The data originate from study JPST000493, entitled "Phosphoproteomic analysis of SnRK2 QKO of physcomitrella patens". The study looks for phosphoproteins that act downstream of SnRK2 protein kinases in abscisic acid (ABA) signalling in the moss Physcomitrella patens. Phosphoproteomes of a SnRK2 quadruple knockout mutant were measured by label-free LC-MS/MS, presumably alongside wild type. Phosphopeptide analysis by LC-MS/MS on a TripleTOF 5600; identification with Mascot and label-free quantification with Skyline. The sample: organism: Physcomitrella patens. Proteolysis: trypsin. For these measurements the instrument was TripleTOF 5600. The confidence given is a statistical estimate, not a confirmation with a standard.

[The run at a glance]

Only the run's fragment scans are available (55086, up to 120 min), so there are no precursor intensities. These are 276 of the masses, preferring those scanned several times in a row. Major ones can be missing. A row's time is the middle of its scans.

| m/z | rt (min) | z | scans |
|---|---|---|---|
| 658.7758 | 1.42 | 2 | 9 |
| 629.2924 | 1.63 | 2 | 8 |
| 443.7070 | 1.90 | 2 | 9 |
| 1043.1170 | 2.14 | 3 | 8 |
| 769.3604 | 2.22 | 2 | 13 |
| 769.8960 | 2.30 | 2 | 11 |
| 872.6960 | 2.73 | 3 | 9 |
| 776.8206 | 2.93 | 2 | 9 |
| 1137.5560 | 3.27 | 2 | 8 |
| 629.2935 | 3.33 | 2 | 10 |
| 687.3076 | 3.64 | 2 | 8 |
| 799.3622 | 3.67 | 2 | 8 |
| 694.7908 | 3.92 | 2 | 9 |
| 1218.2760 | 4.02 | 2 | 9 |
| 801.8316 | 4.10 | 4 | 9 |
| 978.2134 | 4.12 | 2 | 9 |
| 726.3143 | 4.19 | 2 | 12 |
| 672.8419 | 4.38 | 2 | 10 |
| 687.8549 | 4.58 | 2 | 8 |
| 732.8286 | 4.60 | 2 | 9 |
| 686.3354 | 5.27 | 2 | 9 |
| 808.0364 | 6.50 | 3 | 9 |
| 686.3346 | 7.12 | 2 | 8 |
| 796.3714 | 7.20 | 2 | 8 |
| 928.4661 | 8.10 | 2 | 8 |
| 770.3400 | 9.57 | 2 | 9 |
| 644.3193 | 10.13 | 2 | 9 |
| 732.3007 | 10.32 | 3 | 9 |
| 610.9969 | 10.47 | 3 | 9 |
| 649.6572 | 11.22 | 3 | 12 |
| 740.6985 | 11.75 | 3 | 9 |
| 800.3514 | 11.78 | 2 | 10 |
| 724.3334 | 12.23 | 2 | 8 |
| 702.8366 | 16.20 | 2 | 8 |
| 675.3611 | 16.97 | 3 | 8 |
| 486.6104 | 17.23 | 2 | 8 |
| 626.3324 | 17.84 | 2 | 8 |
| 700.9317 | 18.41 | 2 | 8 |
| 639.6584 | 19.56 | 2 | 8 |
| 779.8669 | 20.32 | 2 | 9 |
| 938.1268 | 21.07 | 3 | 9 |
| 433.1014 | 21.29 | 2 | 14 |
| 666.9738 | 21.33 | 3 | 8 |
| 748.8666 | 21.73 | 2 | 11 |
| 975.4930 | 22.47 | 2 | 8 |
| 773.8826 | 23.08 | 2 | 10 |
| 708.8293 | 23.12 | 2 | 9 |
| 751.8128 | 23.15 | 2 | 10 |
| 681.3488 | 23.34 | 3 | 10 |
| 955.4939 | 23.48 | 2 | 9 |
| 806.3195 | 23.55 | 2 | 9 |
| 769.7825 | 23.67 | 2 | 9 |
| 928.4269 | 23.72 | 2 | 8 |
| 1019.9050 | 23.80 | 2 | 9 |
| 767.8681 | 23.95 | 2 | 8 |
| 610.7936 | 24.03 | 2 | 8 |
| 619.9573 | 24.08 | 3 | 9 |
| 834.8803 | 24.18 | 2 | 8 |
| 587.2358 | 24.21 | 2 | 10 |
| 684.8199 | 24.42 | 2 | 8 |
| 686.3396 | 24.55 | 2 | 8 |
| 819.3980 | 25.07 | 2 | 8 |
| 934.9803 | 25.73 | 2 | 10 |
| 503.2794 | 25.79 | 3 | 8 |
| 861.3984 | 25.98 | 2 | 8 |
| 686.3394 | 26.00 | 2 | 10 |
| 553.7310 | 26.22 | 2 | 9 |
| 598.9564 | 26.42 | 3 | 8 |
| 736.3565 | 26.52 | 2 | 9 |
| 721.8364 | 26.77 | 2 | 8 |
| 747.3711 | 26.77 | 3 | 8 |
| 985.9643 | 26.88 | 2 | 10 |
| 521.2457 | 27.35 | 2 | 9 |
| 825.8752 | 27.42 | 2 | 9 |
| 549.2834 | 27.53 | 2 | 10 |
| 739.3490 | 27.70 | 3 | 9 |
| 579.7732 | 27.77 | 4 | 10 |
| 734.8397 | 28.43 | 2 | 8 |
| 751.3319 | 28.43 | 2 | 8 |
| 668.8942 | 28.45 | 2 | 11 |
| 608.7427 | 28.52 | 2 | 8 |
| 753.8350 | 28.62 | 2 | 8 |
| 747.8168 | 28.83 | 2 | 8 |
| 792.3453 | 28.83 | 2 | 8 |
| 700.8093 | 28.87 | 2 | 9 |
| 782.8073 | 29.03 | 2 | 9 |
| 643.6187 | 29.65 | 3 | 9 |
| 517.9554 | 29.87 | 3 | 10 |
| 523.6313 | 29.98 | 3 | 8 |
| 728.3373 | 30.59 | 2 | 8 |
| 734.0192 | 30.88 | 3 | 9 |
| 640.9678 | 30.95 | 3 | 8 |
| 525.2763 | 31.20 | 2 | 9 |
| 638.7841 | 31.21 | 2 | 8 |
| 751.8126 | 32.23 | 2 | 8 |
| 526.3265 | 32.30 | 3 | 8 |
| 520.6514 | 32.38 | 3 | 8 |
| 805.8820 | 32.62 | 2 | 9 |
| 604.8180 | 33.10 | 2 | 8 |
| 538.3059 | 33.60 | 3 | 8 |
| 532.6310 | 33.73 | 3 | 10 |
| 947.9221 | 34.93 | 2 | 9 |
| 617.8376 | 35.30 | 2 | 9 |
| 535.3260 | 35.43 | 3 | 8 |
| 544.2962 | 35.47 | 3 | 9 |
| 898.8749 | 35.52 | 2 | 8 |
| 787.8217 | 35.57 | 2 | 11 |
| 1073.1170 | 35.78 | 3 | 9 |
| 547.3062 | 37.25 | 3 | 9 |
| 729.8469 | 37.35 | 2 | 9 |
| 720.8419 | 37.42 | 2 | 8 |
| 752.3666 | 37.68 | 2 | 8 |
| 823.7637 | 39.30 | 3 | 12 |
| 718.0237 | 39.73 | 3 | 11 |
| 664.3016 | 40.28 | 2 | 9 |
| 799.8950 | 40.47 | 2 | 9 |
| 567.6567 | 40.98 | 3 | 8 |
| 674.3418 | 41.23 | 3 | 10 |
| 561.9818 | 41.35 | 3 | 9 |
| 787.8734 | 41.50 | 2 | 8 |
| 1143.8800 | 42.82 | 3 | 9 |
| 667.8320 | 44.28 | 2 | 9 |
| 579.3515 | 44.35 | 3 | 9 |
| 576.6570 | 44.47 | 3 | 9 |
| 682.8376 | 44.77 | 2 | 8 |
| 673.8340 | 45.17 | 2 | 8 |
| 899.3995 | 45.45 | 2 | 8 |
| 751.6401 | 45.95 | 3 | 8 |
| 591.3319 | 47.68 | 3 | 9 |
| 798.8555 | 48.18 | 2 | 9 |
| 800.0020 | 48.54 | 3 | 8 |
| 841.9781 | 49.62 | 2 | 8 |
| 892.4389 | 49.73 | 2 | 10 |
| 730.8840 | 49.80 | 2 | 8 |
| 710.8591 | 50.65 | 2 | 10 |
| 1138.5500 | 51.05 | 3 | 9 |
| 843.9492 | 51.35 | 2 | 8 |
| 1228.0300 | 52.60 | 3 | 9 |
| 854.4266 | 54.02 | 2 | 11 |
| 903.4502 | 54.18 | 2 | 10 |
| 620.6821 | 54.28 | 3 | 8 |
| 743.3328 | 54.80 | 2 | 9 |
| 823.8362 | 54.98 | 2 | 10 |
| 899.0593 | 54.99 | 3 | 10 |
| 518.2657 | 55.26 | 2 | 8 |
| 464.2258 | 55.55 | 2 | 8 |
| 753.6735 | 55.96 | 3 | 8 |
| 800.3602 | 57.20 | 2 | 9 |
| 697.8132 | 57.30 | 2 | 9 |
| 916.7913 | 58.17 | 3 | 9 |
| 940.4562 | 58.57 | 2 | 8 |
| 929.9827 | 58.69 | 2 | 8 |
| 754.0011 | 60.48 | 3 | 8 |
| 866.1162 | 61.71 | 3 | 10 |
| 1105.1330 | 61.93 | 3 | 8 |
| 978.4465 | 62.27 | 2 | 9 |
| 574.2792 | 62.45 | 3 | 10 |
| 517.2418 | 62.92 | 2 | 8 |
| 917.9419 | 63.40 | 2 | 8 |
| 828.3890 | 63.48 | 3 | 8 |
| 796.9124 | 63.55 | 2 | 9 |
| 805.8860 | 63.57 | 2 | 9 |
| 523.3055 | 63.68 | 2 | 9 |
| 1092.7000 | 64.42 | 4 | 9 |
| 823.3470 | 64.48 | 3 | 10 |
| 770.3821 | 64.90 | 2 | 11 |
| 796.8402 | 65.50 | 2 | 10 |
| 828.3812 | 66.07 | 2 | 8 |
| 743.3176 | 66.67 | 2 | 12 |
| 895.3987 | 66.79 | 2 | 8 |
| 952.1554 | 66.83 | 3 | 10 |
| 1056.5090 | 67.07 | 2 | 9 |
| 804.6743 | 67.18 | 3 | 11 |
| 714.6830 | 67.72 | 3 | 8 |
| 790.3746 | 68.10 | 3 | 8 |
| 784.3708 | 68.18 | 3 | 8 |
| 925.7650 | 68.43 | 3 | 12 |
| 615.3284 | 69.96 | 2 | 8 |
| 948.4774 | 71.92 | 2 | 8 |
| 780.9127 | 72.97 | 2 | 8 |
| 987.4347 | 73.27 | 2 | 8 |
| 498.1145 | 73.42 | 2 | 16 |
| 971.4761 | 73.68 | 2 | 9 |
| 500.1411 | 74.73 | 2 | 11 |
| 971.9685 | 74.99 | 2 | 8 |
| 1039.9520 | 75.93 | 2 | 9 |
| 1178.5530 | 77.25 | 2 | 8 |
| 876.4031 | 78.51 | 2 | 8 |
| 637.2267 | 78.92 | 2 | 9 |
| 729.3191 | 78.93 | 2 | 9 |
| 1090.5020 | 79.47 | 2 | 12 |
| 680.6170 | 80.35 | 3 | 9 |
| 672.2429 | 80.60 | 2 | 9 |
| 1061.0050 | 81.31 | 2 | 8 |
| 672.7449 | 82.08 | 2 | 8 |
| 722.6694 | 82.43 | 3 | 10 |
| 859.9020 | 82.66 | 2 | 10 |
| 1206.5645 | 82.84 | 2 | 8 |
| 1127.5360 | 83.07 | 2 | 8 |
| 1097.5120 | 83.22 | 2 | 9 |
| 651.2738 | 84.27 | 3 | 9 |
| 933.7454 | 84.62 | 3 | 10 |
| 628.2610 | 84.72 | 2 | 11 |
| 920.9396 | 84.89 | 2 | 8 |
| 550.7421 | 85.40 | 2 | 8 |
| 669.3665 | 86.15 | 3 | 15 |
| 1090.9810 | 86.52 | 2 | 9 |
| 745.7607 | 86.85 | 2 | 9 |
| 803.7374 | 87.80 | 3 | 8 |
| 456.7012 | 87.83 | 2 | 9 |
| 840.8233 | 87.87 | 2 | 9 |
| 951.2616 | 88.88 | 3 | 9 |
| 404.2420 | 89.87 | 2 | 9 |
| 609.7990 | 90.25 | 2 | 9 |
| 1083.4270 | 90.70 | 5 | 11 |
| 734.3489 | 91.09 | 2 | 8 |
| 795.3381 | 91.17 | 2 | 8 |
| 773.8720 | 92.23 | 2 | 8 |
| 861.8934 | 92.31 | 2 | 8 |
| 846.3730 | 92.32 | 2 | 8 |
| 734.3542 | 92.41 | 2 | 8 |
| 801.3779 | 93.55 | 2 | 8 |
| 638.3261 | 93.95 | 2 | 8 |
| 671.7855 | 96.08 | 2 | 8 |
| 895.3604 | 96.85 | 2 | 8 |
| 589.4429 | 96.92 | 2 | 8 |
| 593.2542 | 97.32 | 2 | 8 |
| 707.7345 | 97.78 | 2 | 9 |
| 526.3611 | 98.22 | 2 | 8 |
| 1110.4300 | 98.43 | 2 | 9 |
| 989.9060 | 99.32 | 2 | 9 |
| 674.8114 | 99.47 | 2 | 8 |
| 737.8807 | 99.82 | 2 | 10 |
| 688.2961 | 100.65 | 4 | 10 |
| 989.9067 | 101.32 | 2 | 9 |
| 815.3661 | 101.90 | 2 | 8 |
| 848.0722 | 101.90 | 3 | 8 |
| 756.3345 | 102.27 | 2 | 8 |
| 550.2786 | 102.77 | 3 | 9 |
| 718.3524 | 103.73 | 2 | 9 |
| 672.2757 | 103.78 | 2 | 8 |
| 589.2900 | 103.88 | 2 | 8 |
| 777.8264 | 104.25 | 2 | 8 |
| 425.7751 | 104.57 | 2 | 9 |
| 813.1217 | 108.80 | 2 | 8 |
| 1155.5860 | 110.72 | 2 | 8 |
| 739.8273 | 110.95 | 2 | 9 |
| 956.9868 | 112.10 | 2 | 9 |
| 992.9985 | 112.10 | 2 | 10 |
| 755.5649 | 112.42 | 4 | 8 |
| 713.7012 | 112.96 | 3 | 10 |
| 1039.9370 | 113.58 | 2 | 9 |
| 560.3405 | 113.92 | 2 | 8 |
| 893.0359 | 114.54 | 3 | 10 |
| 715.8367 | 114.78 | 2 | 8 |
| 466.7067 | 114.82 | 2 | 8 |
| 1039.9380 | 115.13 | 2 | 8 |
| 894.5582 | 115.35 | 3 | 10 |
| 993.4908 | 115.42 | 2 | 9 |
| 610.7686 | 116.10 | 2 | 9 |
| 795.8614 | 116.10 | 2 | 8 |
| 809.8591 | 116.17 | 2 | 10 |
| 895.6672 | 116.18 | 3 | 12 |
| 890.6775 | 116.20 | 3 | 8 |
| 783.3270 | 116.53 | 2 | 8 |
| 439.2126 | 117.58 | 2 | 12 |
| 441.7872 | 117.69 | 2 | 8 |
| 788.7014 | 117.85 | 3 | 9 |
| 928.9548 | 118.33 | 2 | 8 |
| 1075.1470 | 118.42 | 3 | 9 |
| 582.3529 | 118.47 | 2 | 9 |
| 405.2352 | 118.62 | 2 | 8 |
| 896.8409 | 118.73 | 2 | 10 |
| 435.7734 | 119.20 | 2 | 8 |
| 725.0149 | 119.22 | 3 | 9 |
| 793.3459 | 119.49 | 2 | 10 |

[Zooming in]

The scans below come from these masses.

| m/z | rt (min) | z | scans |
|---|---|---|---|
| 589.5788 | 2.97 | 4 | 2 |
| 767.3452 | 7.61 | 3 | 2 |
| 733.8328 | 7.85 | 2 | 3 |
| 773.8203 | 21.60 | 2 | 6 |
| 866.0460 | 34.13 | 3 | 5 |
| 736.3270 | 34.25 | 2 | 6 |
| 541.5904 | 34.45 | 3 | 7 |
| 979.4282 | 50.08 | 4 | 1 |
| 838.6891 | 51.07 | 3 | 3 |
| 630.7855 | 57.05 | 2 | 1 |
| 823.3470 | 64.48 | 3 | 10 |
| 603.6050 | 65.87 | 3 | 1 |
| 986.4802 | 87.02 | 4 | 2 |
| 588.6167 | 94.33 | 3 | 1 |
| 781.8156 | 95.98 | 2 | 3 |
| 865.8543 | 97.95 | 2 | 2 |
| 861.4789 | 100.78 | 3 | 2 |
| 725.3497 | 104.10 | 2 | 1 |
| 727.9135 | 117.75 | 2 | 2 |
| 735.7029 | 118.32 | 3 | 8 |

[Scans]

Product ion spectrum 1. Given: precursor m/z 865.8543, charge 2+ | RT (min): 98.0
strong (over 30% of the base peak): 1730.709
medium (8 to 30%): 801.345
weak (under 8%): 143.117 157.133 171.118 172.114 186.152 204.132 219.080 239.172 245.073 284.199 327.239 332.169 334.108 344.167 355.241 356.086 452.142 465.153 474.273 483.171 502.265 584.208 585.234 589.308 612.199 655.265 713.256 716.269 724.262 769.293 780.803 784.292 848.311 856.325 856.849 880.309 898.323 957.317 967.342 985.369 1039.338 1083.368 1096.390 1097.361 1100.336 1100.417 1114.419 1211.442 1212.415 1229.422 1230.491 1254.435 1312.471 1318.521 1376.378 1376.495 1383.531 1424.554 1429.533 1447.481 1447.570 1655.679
Marked peaks: y2 +GK = 204.132 | y4 +TC(gsh) = 713.256 | y5 +A = 784.292 | y6 +N = 898.323 | y7 +S = 985.369 | y8 +E = 1114.419 | y9 +D = 1229.422 | y10 +M(ox) = 1376.495 | y11²⁺ +A = 724.262 | y12²⁺ +L = 780.803 | b3 +GIL = 284.199 | b4 +A = 355.241 | b5 +M(ox) = 502.265 | y7-H2O = 967.342 | y8-H2O = 1096.390 | y9-H2O = 1211.442 | y9-NH3 = 1212.415 | y10-CH4SO = 1312.471 | y13-H2O = 1655.679 | a2 = 143.117 | a4 = 327.239 | a5 = 474.273 | parent-H2O²⁺ = 856.849 | parent = 1730.709 | internal AM(ox)D = 334.108
Peptide candidates:
#1 GILAM(ox)DESNATC(gsh)GK (highly likely, 90%)

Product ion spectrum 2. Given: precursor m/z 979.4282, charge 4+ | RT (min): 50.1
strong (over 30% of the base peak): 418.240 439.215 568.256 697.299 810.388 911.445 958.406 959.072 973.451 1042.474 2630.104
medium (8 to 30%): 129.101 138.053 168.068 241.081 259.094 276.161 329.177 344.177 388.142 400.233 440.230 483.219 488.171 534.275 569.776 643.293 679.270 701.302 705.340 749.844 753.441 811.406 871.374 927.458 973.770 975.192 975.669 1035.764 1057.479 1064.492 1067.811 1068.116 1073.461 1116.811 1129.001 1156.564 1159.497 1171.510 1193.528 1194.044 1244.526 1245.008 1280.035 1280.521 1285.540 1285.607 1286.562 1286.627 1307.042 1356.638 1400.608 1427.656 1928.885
Marked peaks: y3 +YEK = 439.215 | y4 +E = 568.256 | y5 +E = 697.299 | y6 +L = 810.388 | y7 +T = 911.445 | y8 +M = 1042.474 | y9 +E = 1171.510 | y10 +N = 1285.540 | y11 +D = 1400.608 | y20²⁺ = 1244.526 | y21²⁺ +A = 1280.035 | b3 +KAE = 329.177 | b9 = 927.458 | b12 +GTA = 1156.564 | b13 +E = 1285.607 | b13²⁺ = 643.293 | b14 +A = 1356.638 | b15 +A = 1427.656 | b16²⁺ +A = 749.844 | b21²⁺ = 1064.492 | b22²⁺ +E = 1129.001 | b23²⁺ +E = 1193.528 | b25 +ED = 2630.104 | b27³⁺ +NE = 958.406 | b29³⁺ +MT = 1035.764 | b30³⁺ +L = 1073.461 | b32³⁺ +EE = 1159.497 | y1-H2O = 129.101 | b12-H2O²⁺ = 569.776 | b15-H2O²⁺ = 705.340 | b25-NH3²⁺ = 1307.042 | internal EE-H2O = 241.081 | internal EE = 259.094
Peptide candidates:
#1 KAEPETAAEGTAEAAAENKEEEEEDNEMTLEEYEK (almost certain, 99%)

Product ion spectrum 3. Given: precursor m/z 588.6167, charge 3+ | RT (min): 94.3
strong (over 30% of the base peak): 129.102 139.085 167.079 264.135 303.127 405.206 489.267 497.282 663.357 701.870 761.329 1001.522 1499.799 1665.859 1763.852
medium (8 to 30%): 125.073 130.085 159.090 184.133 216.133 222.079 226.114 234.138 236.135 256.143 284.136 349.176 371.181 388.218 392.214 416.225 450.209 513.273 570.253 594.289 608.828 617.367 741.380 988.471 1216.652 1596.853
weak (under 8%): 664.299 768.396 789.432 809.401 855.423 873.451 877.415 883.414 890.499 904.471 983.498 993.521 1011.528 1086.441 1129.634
Marked peaks: y4 = 392.214 | y5 +P = 489.267 | y6 +K = 617.367 | y8 +AT = 789.432 | y9 +D = 904.471 | y10 +P = 1001.522 | y11 +K = 1129.634 | y12 +S = 1216.652 | y12²⁺ = 608.828 | y13²⁺ +W = 701.870 | y14 +P = 1499.799 | y15 +P = 1596.853 | y1-H2O = 129.102 | y1-NH3 = 130.085 | y2-H2O = 216.133 | y5-H2O²⁺ = 236.135 | y10-H2O = 983.498 | y14-H2O²⁺ = 741.380 | b2-H3PO4 = 167.079 | b3-H3PO4 = 264.135 | b4-H3PO4 = 450.209 | b8-H3PO4 = 877.415 | immonium W = 159.090
Peptide candidates:
#1 S(ph)PPWSKPDATKPSASK (almost certain, 99%)

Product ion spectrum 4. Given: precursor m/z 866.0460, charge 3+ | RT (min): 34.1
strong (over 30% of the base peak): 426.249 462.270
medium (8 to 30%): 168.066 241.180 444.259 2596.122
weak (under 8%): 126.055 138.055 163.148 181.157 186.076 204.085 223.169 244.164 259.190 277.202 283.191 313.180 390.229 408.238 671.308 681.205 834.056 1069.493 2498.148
Marked peaks: y2 +PK = 244.164 | b6 = 671.308 | y3-H2O²⁺ = 204.085 | b10-H2O = 1069.493 | parent = 2596.122
Peptide candidates:
#1 RVDNGETISDTEGEFEHSAPT(ph)PK (less likely, 20%)
#2 RVDNGETIS(ph)DTEGEFEHSAPTPK (less likely, 15%)
#3 RVDNGETISDTEGEFEHS(ph)APTPK (less likely, 10%)
#4 RVDNGET(ph)ISDTEGEFEHSAPTPK (less likely, 10%)
#5 something else (about even, 45%)

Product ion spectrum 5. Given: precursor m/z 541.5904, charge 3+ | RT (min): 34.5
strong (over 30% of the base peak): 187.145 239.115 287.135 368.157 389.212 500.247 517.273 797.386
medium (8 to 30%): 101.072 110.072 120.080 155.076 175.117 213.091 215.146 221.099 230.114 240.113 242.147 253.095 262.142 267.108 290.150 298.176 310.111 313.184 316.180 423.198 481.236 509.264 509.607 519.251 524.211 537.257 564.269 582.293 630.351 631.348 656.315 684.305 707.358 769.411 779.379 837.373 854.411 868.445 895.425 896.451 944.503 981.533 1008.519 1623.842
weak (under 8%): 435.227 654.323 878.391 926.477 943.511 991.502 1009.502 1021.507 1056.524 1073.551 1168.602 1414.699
Marked peaks: y1 +R = 175.117 | y2 +D = 290.150 | y3 +V = 389.212 | y4 +Q = 517.273 | y5 +I = 630.351 | b5 = 582.293 | y4-NH3 = 500.247 | y8-H3PO4 = 943.511 | b3-H2O = 298.176 | b4-H2O = 435.227 | b5-H2O = 564.269 | b8-H3PO4 = 895.425 | b9-H3PO4 = 1008.519 | a2 = 187.145 | internal THE = 368.157 | internal LTHE = 481.236 | immonium Q = 101.072 | immonium H = 110.072 | immonium F = 120.080
Peptide candidates:
#1 TLTHEPS(ph)FIQVDR (highly likely, 85%)
#2 T(ph)LTHEPSFIQVDR (less likely, 10%)
#3 TLT(ph)HEPSFIQVDR (less likely, 5%)

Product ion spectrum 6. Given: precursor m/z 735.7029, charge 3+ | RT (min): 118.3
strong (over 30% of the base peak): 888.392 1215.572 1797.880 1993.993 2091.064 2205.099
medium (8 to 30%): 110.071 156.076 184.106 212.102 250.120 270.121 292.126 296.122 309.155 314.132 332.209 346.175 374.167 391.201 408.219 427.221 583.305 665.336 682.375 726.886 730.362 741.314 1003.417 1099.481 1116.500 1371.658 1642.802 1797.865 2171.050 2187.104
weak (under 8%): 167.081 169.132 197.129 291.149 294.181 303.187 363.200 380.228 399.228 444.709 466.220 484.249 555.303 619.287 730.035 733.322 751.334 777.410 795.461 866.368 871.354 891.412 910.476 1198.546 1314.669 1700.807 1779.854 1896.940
Marked peaks: y1 +H = 156.076 | y2 +N = 270.121 | y6 = 741.314 | y7 +F = 888.392 | y7²⁺ = 444.709 | y8 +D = 1003.417 | y9 +L = 1116.500 | y10 +V = 1215.572 | y12 +GV = 1371.658 | y15 +SEI = 1700.807 | y16 +P = 1797.880 | y17 +V = 1896.940 | y18 +P = 1993.993 | y18³⁺ = 665.336 | y19 +P = 2091.064 | b2 +NP = 212.102 | b3 +P = 309.155 | b4 +V = 408.219 | y7-NH3 = 871.354 | y9-NH3 = 1099.481 | y10-NH3 = 1198.546 | y16-H2O = 1779.854 | b3-H2O = 291.149 | b3-NH3 = 292.126 | b4-NH3 = 391.201 | a2 = 184.106 | a4 = 380.228 | parent-NH3³⁺ = 730.035 | parent = 2205.099 | internal PV-CO = 169.132 | internal PV = 197.129 | internal PPV = 294.181 | internal PSE-H2O = 296.122 | internal PSE = 314.132 | internal PSEIGV = 583.305 | immonium H = 110.071
Peptide candidates:
#1 NPPVPSEIGVVLDFGREENH (almost certain, 99%)

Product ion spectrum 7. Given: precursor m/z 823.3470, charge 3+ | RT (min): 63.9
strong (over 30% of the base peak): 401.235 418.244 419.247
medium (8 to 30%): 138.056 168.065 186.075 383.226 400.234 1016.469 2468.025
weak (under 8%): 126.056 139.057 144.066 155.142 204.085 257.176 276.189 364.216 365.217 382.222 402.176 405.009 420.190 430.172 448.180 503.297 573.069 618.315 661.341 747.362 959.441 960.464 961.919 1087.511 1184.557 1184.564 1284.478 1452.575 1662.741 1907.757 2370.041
Marked peaks: y4 = 503.297 | y5 +D = 618.315 | y6 +E = 747.362 | y8 +PD = 959.441 | y9 +G = 1016.469 | y10 +A = 1087.511 | y11 +P = 1184.557 | y17 = 1907.757 | b5 = 448.180 | b12 = 1284.478 | b14 +PA = 1452.575 | y16-H3PO4 = 1662.741 | b5-H2O = 430.172 | a5 = 420.190 | parent = 2468.025
Peptide candidates:
#1 ADGGFIM(ox)SAS(ph)HNPAGPDEDWGIK (about even, 55%)
#2 ADGGFIM(ox)S(ph)ASHNPAGPDEDWGIK (less likely, 35%)

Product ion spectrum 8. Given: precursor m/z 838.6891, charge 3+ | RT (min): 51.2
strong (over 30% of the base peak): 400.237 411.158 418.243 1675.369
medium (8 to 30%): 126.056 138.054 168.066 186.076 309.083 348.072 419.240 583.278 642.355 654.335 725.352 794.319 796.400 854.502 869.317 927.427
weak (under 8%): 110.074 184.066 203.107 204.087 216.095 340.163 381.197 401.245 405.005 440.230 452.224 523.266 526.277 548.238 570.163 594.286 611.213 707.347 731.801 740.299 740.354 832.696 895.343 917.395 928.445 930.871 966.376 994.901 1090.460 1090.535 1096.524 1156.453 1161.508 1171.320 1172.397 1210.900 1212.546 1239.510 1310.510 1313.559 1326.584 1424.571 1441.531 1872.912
Marked peaks: y3 +HPS = 340.163 | y6 +GSV = 583.278 | y8 +AA = 725.352 | y9 +A = 796.400 | y10 +M = 927.427 | b6 = 740.299 | b12 = 1310.510 | b13 +N = 1424.571 | b14²⁺ +Y = 794.319 | b16²⁺ +MA = 895.343 | b17²⁺ +A = 930.871 | b18²⁺ +A = 966.376 | b19²⁺ +G = 994.901 | y8-H2O = 707.347 | b12-H3PO4 = 1212.546 | b13-H3PO4 = 1326.584 | b18-H3PO4²⁺ = 917.395 | a3 = 381.197 | parent-H2O³⁺ = 832.696 | immonium H = 110.074
Peptide candidates:
#1 S(ph)KLDSESPDEAANYMAAAGSVHPS (about even, 60%)
#2 SKLDSES(ph)PDEAANYMAAAGSVHPS (less likely, 20%)
#3 SKLDS(ph)ESPDEAANYMAAAGSVHPS (less likely, 10%)

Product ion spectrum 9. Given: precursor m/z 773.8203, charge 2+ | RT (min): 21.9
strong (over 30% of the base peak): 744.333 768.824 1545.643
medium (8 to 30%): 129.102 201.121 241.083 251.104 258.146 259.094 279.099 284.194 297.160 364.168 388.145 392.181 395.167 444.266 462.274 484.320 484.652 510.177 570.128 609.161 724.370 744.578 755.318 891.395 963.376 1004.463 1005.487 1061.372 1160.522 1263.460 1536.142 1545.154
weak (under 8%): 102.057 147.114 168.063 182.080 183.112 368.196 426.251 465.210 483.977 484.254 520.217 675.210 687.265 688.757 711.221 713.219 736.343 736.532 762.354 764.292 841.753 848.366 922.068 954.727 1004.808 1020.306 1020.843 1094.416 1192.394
Marked peaks: y1 +K = 147.114 | y3 +C(cam)G = 364.168 | y4 +T = 465.210 | y9 = 1061.372 | y10 +M = 1192.394 | y11 +A = 1263.460 | y12²⁺ +L = 688.757 | b3 +GIL = 284.194 | y1-H2O = 129.102 | y8-H3PO4 = 848.366 | y9-H3PO4 = 963.376 | y10-H3PO4 = 1094.416
Peptide candidates:
#1 GILAMDES(ph)NATC(cam)GK (highly likely, 85%)
#2 something else (less likely, 15%)

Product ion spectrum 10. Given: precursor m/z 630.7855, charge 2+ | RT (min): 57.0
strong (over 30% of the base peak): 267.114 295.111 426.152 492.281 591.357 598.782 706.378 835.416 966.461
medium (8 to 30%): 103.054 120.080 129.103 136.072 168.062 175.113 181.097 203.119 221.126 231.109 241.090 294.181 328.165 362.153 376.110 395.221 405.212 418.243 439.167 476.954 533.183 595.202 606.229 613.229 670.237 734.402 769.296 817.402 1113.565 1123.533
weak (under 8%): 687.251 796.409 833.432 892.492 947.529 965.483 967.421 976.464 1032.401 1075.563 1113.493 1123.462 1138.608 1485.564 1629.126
Marked peaks: y2 +FK = 294.181 | y4 +PT = 492.281 | y5 +V = 591.357 | y6 +D = 706.378 | y7 +E = 835.416 | y8 +M = 966.461 | b2 +M(ox)F = 295.111 | b3 +M = 426.152 | b6 +EDV = 769.296 | y1-H2O = 129.103 | y7-H2O = 817.402 | b3-CH4SO = 362.153 | a2 = 267.114 | parent-CH4SO²⁺ = 598.782 | immonium F = 120.080
Peptide candidates:
#1 M(ox)FMEDVPTFK (almost certain, 99%)

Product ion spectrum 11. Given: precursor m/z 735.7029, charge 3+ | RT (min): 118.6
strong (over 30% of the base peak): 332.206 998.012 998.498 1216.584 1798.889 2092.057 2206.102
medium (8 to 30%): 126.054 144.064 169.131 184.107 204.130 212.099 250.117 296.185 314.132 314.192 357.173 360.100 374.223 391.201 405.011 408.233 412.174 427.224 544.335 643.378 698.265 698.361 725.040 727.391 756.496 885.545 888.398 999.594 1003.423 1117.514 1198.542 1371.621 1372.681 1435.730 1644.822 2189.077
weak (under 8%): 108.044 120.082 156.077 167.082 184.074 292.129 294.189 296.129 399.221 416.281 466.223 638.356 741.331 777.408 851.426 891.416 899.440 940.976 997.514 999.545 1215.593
Same precursor as scan 6 and at about the same time. The peaks in common include scan 6's b2, y1, y6, y7, y8 and y10.
Marked peaks: y1 +H = 156.077 | y6 = 741.331 | y7 +F = 888.398 | y8 +D = 1003.423 | y10 +VL = 1215.593 | y16²⁺ = 899.440 | y18²⁺ +PV = 997.514 | b2 +NP = 212.099 | y10-NH3 = 1198.542 | b3-NH3 = 292.129 | b4-NH3 = 391.201 | a2 = 184.107 | immonium F = 120.082
Peptide candidates:
#1 NPPVPSEIGVVLDFGREENH (highly likely, 90%)

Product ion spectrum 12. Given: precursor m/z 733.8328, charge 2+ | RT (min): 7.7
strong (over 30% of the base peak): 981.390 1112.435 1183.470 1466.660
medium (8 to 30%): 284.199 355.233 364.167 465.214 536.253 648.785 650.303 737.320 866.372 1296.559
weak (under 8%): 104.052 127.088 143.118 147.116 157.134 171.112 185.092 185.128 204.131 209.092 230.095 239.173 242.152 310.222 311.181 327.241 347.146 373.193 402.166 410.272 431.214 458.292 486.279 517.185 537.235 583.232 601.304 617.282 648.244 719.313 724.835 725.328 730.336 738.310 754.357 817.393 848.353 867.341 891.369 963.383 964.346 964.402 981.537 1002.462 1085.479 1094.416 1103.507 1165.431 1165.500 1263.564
Against scan 9, this peptide measures about 79.97 Da lighter. Recurring here: scan 9's b3, y3 and y4. Moved by the same mass, divided by the ion's charge: scan 9's y9 to 981.390, y10 to 1112.435, y11 to 1183.470, y12²⁺ to 648.785.
Marked peaks: y2 +GK = 204.131 | y3 +C(cam) = 364.167 | y4 +T = 465.214 | y5 +A = 536.253 | y6 +N = 650.303 | y7 +S = 737.320 | y8 +E = 866.372 | y9 +D = 981.390 | y10 +M = 1112.435 | y11 +A = 1183.470 | y12 +L = 1296.559 | y12²⁺ = 648.785 | b2 +GI = 171.112 | b3 +L = 284.199 | b4 +A = 355.233 | b5 +M = 486.279 | b6 +D = 601.304 | b7 +E = 730.336 | b10 +SNA = 1002.462 | b11 +T = 1103.507 | y7-H2O = 719.313 | y8-H2O = 848.353 | y9-H2O = 963.383 | y10-H2O = 1094.416 | y11-H2O²⁺ = 583.232 | b11-H2O = 1085.479 | a2 = 143.118 | a4 = 327.241 | parent-H2O²⁺ = 724.835 | parent-NH3²⁺ = 725.328 | parent = 1466.660 | internal LA-CO = 157.134 | internal LA = 185.128 | internal ESNA = 402.166 | immonium M = 104.052
Peptide candidates:
#1 GILAMDESNATC(cam)GK (almost certain, 99%)

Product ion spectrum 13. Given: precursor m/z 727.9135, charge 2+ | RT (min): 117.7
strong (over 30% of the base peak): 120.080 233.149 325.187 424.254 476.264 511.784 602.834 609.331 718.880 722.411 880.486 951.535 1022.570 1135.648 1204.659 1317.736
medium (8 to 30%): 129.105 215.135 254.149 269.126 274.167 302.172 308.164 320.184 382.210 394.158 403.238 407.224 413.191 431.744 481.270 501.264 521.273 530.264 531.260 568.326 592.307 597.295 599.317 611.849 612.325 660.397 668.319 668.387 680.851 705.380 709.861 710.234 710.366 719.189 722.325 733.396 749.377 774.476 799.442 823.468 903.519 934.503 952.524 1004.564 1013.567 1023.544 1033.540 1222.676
Marked peaks: y2 +LT = 233.149 | y3 +S = 320.184 | y8 = 733.396 | b3 +NPL = 325.187 | b4 +V = 424.254 | b5 +G = 481.270 | b7 +GA = 609.331 | b8 +I = 722.411 | b9 +T = 823.468 | b10 +G = 880.486 | b11 +A = 951.535 | b12 +A = 1022.570 | b13 +L = 1135.648 | b14 +S = 1222.676 | y2-H2O = 215.135 | y3-H2O = 302.172 | y12-H2O = 1013.567 | b3-NH3 = 308.164 | b4-NH3 = 407.224 | b6-NH3 = 521.273 | b7-NH3 = 592.307 | b8-NH3 = 705.380 | b11-NH3 = 934.503 | b12-H2O = 1004.564 | b14-H2O = 1204.659 | b15-H2O = 1317.736
Peptide candidates:
#1 NPLVGGAITGAALSLT (almost certain, 99%)

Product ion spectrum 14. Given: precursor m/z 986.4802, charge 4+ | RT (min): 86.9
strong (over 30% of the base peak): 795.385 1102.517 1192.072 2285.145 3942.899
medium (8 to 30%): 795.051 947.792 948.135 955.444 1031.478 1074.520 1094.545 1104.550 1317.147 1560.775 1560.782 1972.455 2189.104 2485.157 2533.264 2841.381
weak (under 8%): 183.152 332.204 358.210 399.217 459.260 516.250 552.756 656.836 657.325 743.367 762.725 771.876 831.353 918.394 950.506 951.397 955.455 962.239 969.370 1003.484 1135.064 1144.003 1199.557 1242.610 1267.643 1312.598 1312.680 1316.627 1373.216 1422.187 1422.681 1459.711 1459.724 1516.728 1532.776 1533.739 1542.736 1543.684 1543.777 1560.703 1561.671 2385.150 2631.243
Marked peaks: y3 +HSR = 399.217 | y23²⁺ = 1192.072 | y23³⁺ = 795.051 | y24²⁺ +T = 1242.610 | y25 +F = 2631.243 | y27 +PI = 2841.381 | y27³⁺ = 947.792 | b7 = 831.353 | b8 +S = 918.394 | b9 +L = 1031.478 | b9²⁺ = 516.250 | b10 +A = 1102.517 | b11 +P = 1199.557 | b12²⁺ +I = 656.836 | b13 +F = 1459.724 | b14 +T = 1560.775 | y7-H3PO4 = 743.367 | y15-H3PO4 = 1422.681 | y22-H3PO4²⁺ = 1094.545 | y23-H3PO4 = 2285.145 | y25-H3PO4 = 2533.264 | b14-H2O = 1542.736 | b14-H2O²⁺ = 771.876 | a9 = 1003.484 | a10 = 1074.520 | a14 = 1532.776 | parent = 3942.899 | internal PIFT = 459.260 | y23³⁺ iso1 = 795.385
Peptide candidates:
#1 FPGRDEESLAPIFTPPQSVTRPSPPGNGGIAGS(ph)FHSR (about even, 60%)
#2 FPGRDEESLAPIFTPPQSVTRPSPPGNGGIAGSFHS(ph)R (less likely, 20%)
#3 FPGRDEESLAPIFTPPQSVTRPS(ph)PPGNGGIAGSFHSR (less likely, 5%)

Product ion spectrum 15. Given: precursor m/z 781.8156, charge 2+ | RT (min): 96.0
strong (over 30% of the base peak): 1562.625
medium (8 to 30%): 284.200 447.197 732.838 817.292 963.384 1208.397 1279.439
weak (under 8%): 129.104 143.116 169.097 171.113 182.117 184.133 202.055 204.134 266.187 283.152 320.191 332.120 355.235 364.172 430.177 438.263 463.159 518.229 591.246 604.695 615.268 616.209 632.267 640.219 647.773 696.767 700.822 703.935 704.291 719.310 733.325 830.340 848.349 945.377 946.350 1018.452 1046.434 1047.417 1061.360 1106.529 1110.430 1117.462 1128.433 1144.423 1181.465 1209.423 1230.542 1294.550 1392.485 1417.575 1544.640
Relative to scan 9, this peptide measures about 15.99 Da heavier. Recurring here: scan 9's b3 and y9. Moved by the same mass, divided by the ion's charge: scan 9's y10 to 1208.397, y11 to 1279.439, y12²⁺ to 696.767.
Marked peaks: y2 +GK = 204.134 | y5 +AT(ph)C(cam) = 616.209 | y7 +SN = 817.292 | y8 +E = 946.350 | y9 +D = 1061.360 | y10 +M(ox) = 1208.397 | y10²⁺ = 604.695 | y11 +A = 1279.439 | y11²⁺ = 640.219 | y12²⁺ +L = 696.767 | b2 +GI = 171.113 | b3 +L = 284.200 | b4 +A = 355.235 | b10 = 1018.452 | y4-H3PO4 = 447.197 | y5-H3PO4 = 518.229 | y7-H3PO4 = 719.310 | y8-H3PO4 = 848.349 | y9-H3PO4 = 963.384 | y10-H3PO4 = 1110.430 | y12-H3PO4 = 1294.550 | y12-H3PO4²⁺ = 647.773 | b3-H2O = 266.187 | b11-H2O = 1181.465 | a2 = 143.116 | parent-H3PO4²⁺ = 732.838 | parent = 1562.625
Peptide candidates:
#1 GILAM(ox)DESNAT(ph)C(cam)GK (almost certain, 98%)

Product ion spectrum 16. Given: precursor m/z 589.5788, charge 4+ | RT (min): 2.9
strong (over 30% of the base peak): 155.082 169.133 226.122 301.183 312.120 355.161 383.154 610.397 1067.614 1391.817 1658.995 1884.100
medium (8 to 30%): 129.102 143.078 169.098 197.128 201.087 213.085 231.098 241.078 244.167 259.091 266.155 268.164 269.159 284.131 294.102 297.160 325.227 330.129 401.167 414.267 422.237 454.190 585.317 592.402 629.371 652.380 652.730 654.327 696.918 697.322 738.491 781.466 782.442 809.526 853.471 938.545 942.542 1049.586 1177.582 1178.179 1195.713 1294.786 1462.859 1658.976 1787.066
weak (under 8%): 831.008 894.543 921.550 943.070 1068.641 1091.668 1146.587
Marked peaks: y2 +PK = 244.167 | y3 +G = 301.183 | y4 +I = 414.267 | y6 +PV = 610.397 | y7 +K = 738.491 | y8 +A = 809.526 | y10 +EE = 1067.614 | y11 +K = 1195.713 | y12 +V = 1294.786 | y13 +P = 1391.817 | y14 +A = 1462.859 | y15²⁺ +V = 781.466 | y16 +P = 1658.976 | y18 +GA = 1787.066 | y19 +P = 1884.100 | y19²⁺ = 942.542 | y20³⁺ +A = 652.380 | b2 +EE = 259.091 | b3 +A = 330.129 | b4 +A = 401.167 | b8 = 697.322 | y1-H2O = 129.102 | y9-NH3 = 921.550 | y10-H2O = 1049.586 | b2-H2O = 241.078 | b3-H2O = 312.120 | b4-H2O = 383.154 | b5-H2O = 454.190 | a2 = 231.098 | parent-NH3⁴⁺ = 585.317 | internal PG = 155.082 | internal AP = 169.098 | internal PV-CO = 169.133 | internal PV = 197.128 | internal EA = 201.087 | internal APV = 268.164 | internal PGAPV = 422.237
Peptide candidates:
#1 EEAAAPGAPVAPVKEEAKPVIGPK (almost certain, 99%)

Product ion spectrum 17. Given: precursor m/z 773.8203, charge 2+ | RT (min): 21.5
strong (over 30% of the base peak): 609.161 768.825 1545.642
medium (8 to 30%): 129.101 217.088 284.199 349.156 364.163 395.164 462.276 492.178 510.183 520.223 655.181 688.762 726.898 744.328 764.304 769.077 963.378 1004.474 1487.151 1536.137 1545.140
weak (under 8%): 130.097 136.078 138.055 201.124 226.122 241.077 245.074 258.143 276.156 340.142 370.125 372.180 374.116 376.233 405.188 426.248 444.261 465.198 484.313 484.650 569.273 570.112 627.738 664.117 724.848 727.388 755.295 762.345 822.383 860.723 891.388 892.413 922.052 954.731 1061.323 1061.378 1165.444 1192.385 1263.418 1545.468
The same precursor as scan 9 and at about the same time. Shared peaks include scan 9's b3, y3, y9, y10 and y12²⁺.
Marked peaks: y3 +C(cam)GK = 364.163 | y9 = 1061.378 | y10 +M = 1192.385 | y11 +A = 1263.418 | y12²⁺ +L = 688.762 | b3 +GIL = 284.199 | y1-H2O = 129.101 | y9-H3PO4 = 963.378 | b11-H2O = 1165.444
Peptide candidates:
#1 GILAMDES(ph)NATC(cam)GK (about even, 60%)
#2 GILAMDESNAT(ph)C(cam)GK (less likely, 30%)

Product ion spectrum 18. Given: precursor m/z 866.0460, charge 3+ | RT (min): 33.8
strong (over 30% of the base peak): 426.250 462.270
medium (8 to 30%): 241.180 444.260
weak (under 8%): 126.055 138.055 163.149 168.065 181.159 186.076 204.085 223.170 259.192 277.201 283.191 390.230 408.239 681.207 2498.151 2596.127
Marked peaks: y3-H2O²⁺ = 204.085 | parent = 2596.127
Peptide candidates:
#1 RVDNGETISDTEGEFEHSAPT(ph)PK (less likely, 30%)
#2 RVDNGETISDTEGEFEHS(ph)APTPK (less likely, 15%)
#3 RVDNGETIS(ph)DTEGEFEHSAPTPK (less likely, 5%)
#4 something else (about even, 50%)

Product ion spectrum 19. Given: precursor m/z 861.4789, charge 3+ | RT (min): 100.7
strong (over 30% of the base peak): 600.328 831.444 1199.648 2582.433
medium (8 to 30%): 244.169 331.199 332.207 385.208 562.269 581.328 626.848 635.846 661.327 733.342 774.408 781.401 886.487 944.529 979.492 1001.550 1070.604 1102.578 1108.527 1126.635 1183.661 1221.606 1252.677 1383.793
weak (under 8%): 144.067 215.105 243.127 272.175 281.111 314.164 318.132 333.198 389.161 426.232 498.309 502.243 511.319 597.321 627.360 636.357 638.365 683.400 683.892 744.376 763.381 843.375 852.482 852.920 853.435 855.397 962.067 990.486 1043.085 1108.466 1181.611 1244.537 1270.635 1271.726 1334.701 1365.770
Marked peaks: y2 +PK = 244.169 | y3 +S = 331.199 | y5 +C(cam)A = 562.269 | y6 +V = 661.327 | y7 +I = 774.408 | y8 +G = 831.444 | y9 +L = 944.529 | y10 +G = 1001.550 | y11 +T = 1102.578 | y12 +P = 1199.648 | y12²⁺ = 600.328 | y21²⁺ = 1043.085 | b2 +VD = 215.105 | b4 +VA = 385.208 | b11 = 1070.604 | b12 +L = 1183.661 | b13²⁺ +S = 635.846 | b14 +L = 1383.793 | b23²⁺ = 1126.635 | y12-H2O = 1181.611 | b6-H2O = 581.328 | b7-H2O = 638.365 | b9-H2O = 853.435 | b13-H2O = 1252.677 | b13-H2O²⁺ = 626.848 | b14-H2O = 1365.770 | b14-H2O²⁺ = 683.400 | b14-NH3²⁺ = 683.892 | parent = 2582.433
Peptide candidates:
#1 VDVALTGSQKALSLPTGLGIVC(cam)ASPK (almost certain, 99%)

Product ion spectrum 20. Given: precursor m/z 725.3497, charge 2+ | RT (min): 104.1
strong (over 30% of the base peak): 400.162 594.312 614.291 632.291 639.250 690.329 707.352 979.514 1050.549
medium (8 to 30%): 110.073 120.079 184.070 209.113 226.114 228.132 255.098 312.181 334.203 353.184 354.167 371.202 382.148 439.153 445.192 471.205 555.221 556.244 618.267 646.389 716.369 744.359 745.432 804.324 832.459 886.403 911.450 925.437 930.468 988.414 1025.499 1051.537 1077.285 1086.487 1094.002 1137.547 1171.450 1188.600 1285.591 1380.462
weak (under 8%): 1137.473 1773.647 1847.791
Marked peaks: y6 = 646.389 | y9 +FAD = 979.514 | y10 +A = 1050.549 | y11²⁺ +H = 594.312 | b3 +DFH = 400.162 | b4 +A = 471.205 | b5 +F = 618.267 | b7 +AD = 804.324 | b3-H2O = 382.148 | b12-H2O = 1285.591 | immonium H = 110.073 | immonium F = 120.079
Peptide candidates:
#1 DFHAFADALESVK (highly likely, 90%)

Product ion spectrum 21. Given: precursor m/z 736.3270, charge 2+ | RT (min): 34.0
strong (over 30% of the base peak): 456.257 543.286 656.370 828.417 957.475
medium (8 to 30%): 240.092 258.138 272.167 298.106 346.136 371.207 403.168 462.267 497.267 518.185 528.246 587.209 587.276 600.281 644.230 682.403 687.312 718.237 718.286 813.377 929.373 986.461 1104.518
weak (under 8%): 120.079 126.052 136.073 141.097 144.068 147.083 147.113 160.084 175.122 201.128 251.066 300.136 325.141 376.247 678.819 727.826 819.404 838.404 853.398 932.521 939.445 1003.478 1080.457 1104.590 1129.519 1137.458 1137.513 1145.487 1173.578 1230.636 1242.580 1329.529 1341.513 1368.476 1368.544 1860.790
Marked peaks: y1 +R = 175.122 | y2 +P = 272.167 | y4 +PS = 456.257 | y5 +S = 543.286 | y6 +L = 656.370 | y8 +GD = 828.417 | y9 +E = 957.475 | y10 +F = 1104.518 | b5 = 644.230 | b8 +GDL = 929.373 | y9-H2O = 939.445 | y11-H3PO4²⁺ = 587.276 | y12-NH3 = 1341.513 | parent-NH3²⁺ = 727.826 | immonium F = 120.079
Peptide candidates:
#1 LSS(ph)FEGDLSPSPR (more likely than not, 75%)
#2 LS(ph)SFEGDLSPSPR (less likely, 25%)

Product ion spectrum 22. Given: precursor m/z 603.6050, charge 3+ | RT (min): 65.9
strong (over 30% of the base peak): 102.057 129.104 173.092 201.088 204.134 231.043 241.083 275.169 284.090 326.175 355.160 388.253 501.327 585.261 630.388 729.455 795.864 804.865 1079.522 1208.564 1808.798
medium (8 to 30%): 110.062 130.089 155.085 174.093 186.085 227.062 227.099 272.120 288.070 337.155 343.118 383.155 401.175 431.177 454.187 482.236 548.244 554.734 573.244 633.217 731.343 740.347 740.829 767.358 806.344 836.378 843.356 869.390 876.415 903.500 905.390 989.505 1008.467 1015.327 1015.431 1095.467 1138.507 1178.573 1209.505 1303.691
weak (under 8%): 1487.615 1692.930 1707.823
Marked peaks: y2 +GK = 204.134 | y3 +A = 275.169 | y4 +L = 388.253 | y6 +EL = 630.388 | y7 +V = 729.455 | y9 +AC(gsh) = 1208.564 | y12²⁺ +DGV = 740.347 | y13²⁺ +E = 804.865 | y14²⁺ +E = 869.390 | b2 +AE = 201.088 | y1-H2O = 129.104 | y1-NH3 = 130.089 | y12-H2O²⁺ = 731.343 | y13-H2O²⁺ = 795.864 | a2 = 173.092 | parent = 1808.798 | immonium E = 102.057
Peptide candidates:
#1 AEEDGVAC(gsh)VELLAGK (highly likely, 85%)
#2 something else (less likely, 15%)

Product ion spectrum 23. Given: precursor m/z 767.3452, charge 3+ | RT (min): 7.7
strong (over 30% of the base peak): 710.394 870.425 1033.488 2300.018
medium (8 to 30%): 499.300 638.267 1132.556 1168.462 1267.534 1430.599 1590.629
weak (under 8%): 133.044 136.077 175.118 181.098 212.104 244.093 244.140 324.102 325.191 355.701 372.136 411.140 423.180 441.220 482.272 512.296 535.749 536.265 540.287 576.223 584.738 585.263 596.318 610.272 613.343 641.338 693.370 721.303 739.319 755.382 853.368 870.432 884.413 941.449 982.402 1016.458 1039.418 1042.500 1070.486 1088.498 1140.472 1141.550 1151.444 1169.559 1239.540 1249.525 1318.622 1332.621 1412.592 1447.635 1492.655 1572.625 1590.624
Marked peaks: y1 +R = 175.118 | y4 +PNI = 499.300 | y5 +N = 613.343 | y6 +P = 710.394 | y6²⁺ = 355.701 | y7 +C(cam) = 870.425 | y8 +Y = 1033.488 | y9 +V = 1132.556 | y11 +GE = 1318.622 | b2 +SR = 244.140 | b3 +S(ph) = 411.140 | b5 +QV = 638.267 | b6 +T = 739.319 | b8 +NE = 982.402 | b9 +G = 1039.418 | b10 +E = 1168.462 | b10²⁺ = 584.738 | b11 +V = 1267.534 | b12 +Y = 1430.599 | b13 +C(cam) = 1590.624 | y4-NH3 = 482.272 | y5-NH3 = 596.318 | y6-NH3 = 693.370 | y8-NH3 = 1016.458 | b4-H3PO4 = 441.220 | b5-H3PO4 = 540.287 | b6-H3PO4 = 641.338 | b6-H2O = 721.303 | b7-H3PO4 = 755.382 | b8-H3PO4 = 884.413 | b9-H3PO4 = 941.449 | b10-H3PO4 = 1070.486 | b10-NH3 = 1151.444 | b10-H3PO4²⁺ = 535.749 | b10-NH3²⁺ = 576.223 | b11-H3PO4 = 1169.559 | b11-H2O = 1249.525 | b12-H3PO4 = 1332.621 | b12-H2O = 1412.592 | b13-H3PO4 = 1492.655 | b13-H2O = 1572.625 | a5 = 610.272 | a10 = 1140.472 | a11 = 1239.540 | parent = 2300.018 | internal PN = 212.104 | internal NE = 244.093 | internal YC(cam) = 324.102 | internal C(cam)PN = 372.136 | immonium C(cam) = 133.044 | immonium Y = 136.077
Peptide candidates:
#1 SRS(ph)QVTNEGEVYC(cam)PNPNIR (highly likely, 95%)

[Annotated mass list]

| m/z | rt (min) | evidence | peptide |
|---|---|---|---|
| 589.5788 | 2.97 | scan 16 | EEAAAPGAPVAPVKEEAKPVIGPK |
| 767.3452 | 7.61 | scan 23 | SRS(ph)QVTNEGEVYC(cam)PNPNIR |
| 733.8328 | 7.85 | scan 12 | GILAMDESNATC(cam)GK |
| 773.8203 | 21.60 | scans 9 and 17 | GILAMDES(ph)NATC(cam)GK |
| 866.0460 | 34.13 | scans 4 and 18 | RVDNGETISDTEGEFEHSAPT(ph)PK (only a guess) |
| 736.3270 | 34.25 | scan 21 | LSS(ph)FEGDLSPSPR (site uncertain) |
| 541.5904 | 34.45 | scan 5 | TLTHEPS(ph)FIQVDR (site uncertain) |
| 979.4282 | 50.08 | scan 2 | KAEPETAAEGTAEAAAENKEEEEEDNEMTLEEYEK |
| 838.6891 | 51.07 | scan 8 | S(ph)KLDSESPDEAANYMAAAGSVHPS (site uncertain) |
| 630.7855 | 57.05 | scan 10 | M(ox)FMEDVPTFK |
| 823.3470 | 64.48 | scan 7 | ADGGFIM(ox)SAS(ph)HNPAGPDEDWGIK (site uncertain) |
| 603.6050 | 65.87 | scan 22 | AEEDGVAC(gsh)VELLAGK |
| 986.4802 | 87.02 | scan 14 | FPGRDEESLAPIFTPPQSVTRPSPPGNGGIAGS(ph)FHSR (site uncertain) |
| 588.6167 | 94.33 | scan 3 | S(ph)PPWSKPDATKPSASK |
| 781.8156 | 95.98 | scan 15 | GILAM(ox)DESNAT(ph)C(cam)GK |
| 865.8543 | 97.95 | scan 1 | GILAM(ox)DESNATC(gsh)GK |
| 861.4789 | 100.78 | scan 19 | VDVALTGSQKALSLPTGLGIVC(cam)ASPK |
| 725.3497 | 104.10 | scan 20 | DFHAFADALESVK |
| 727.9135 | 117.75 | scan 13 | NPLVGGAITGAALSLT |
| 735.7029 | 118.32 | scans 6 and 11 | NPPVPSEIGVVLDFGREENH |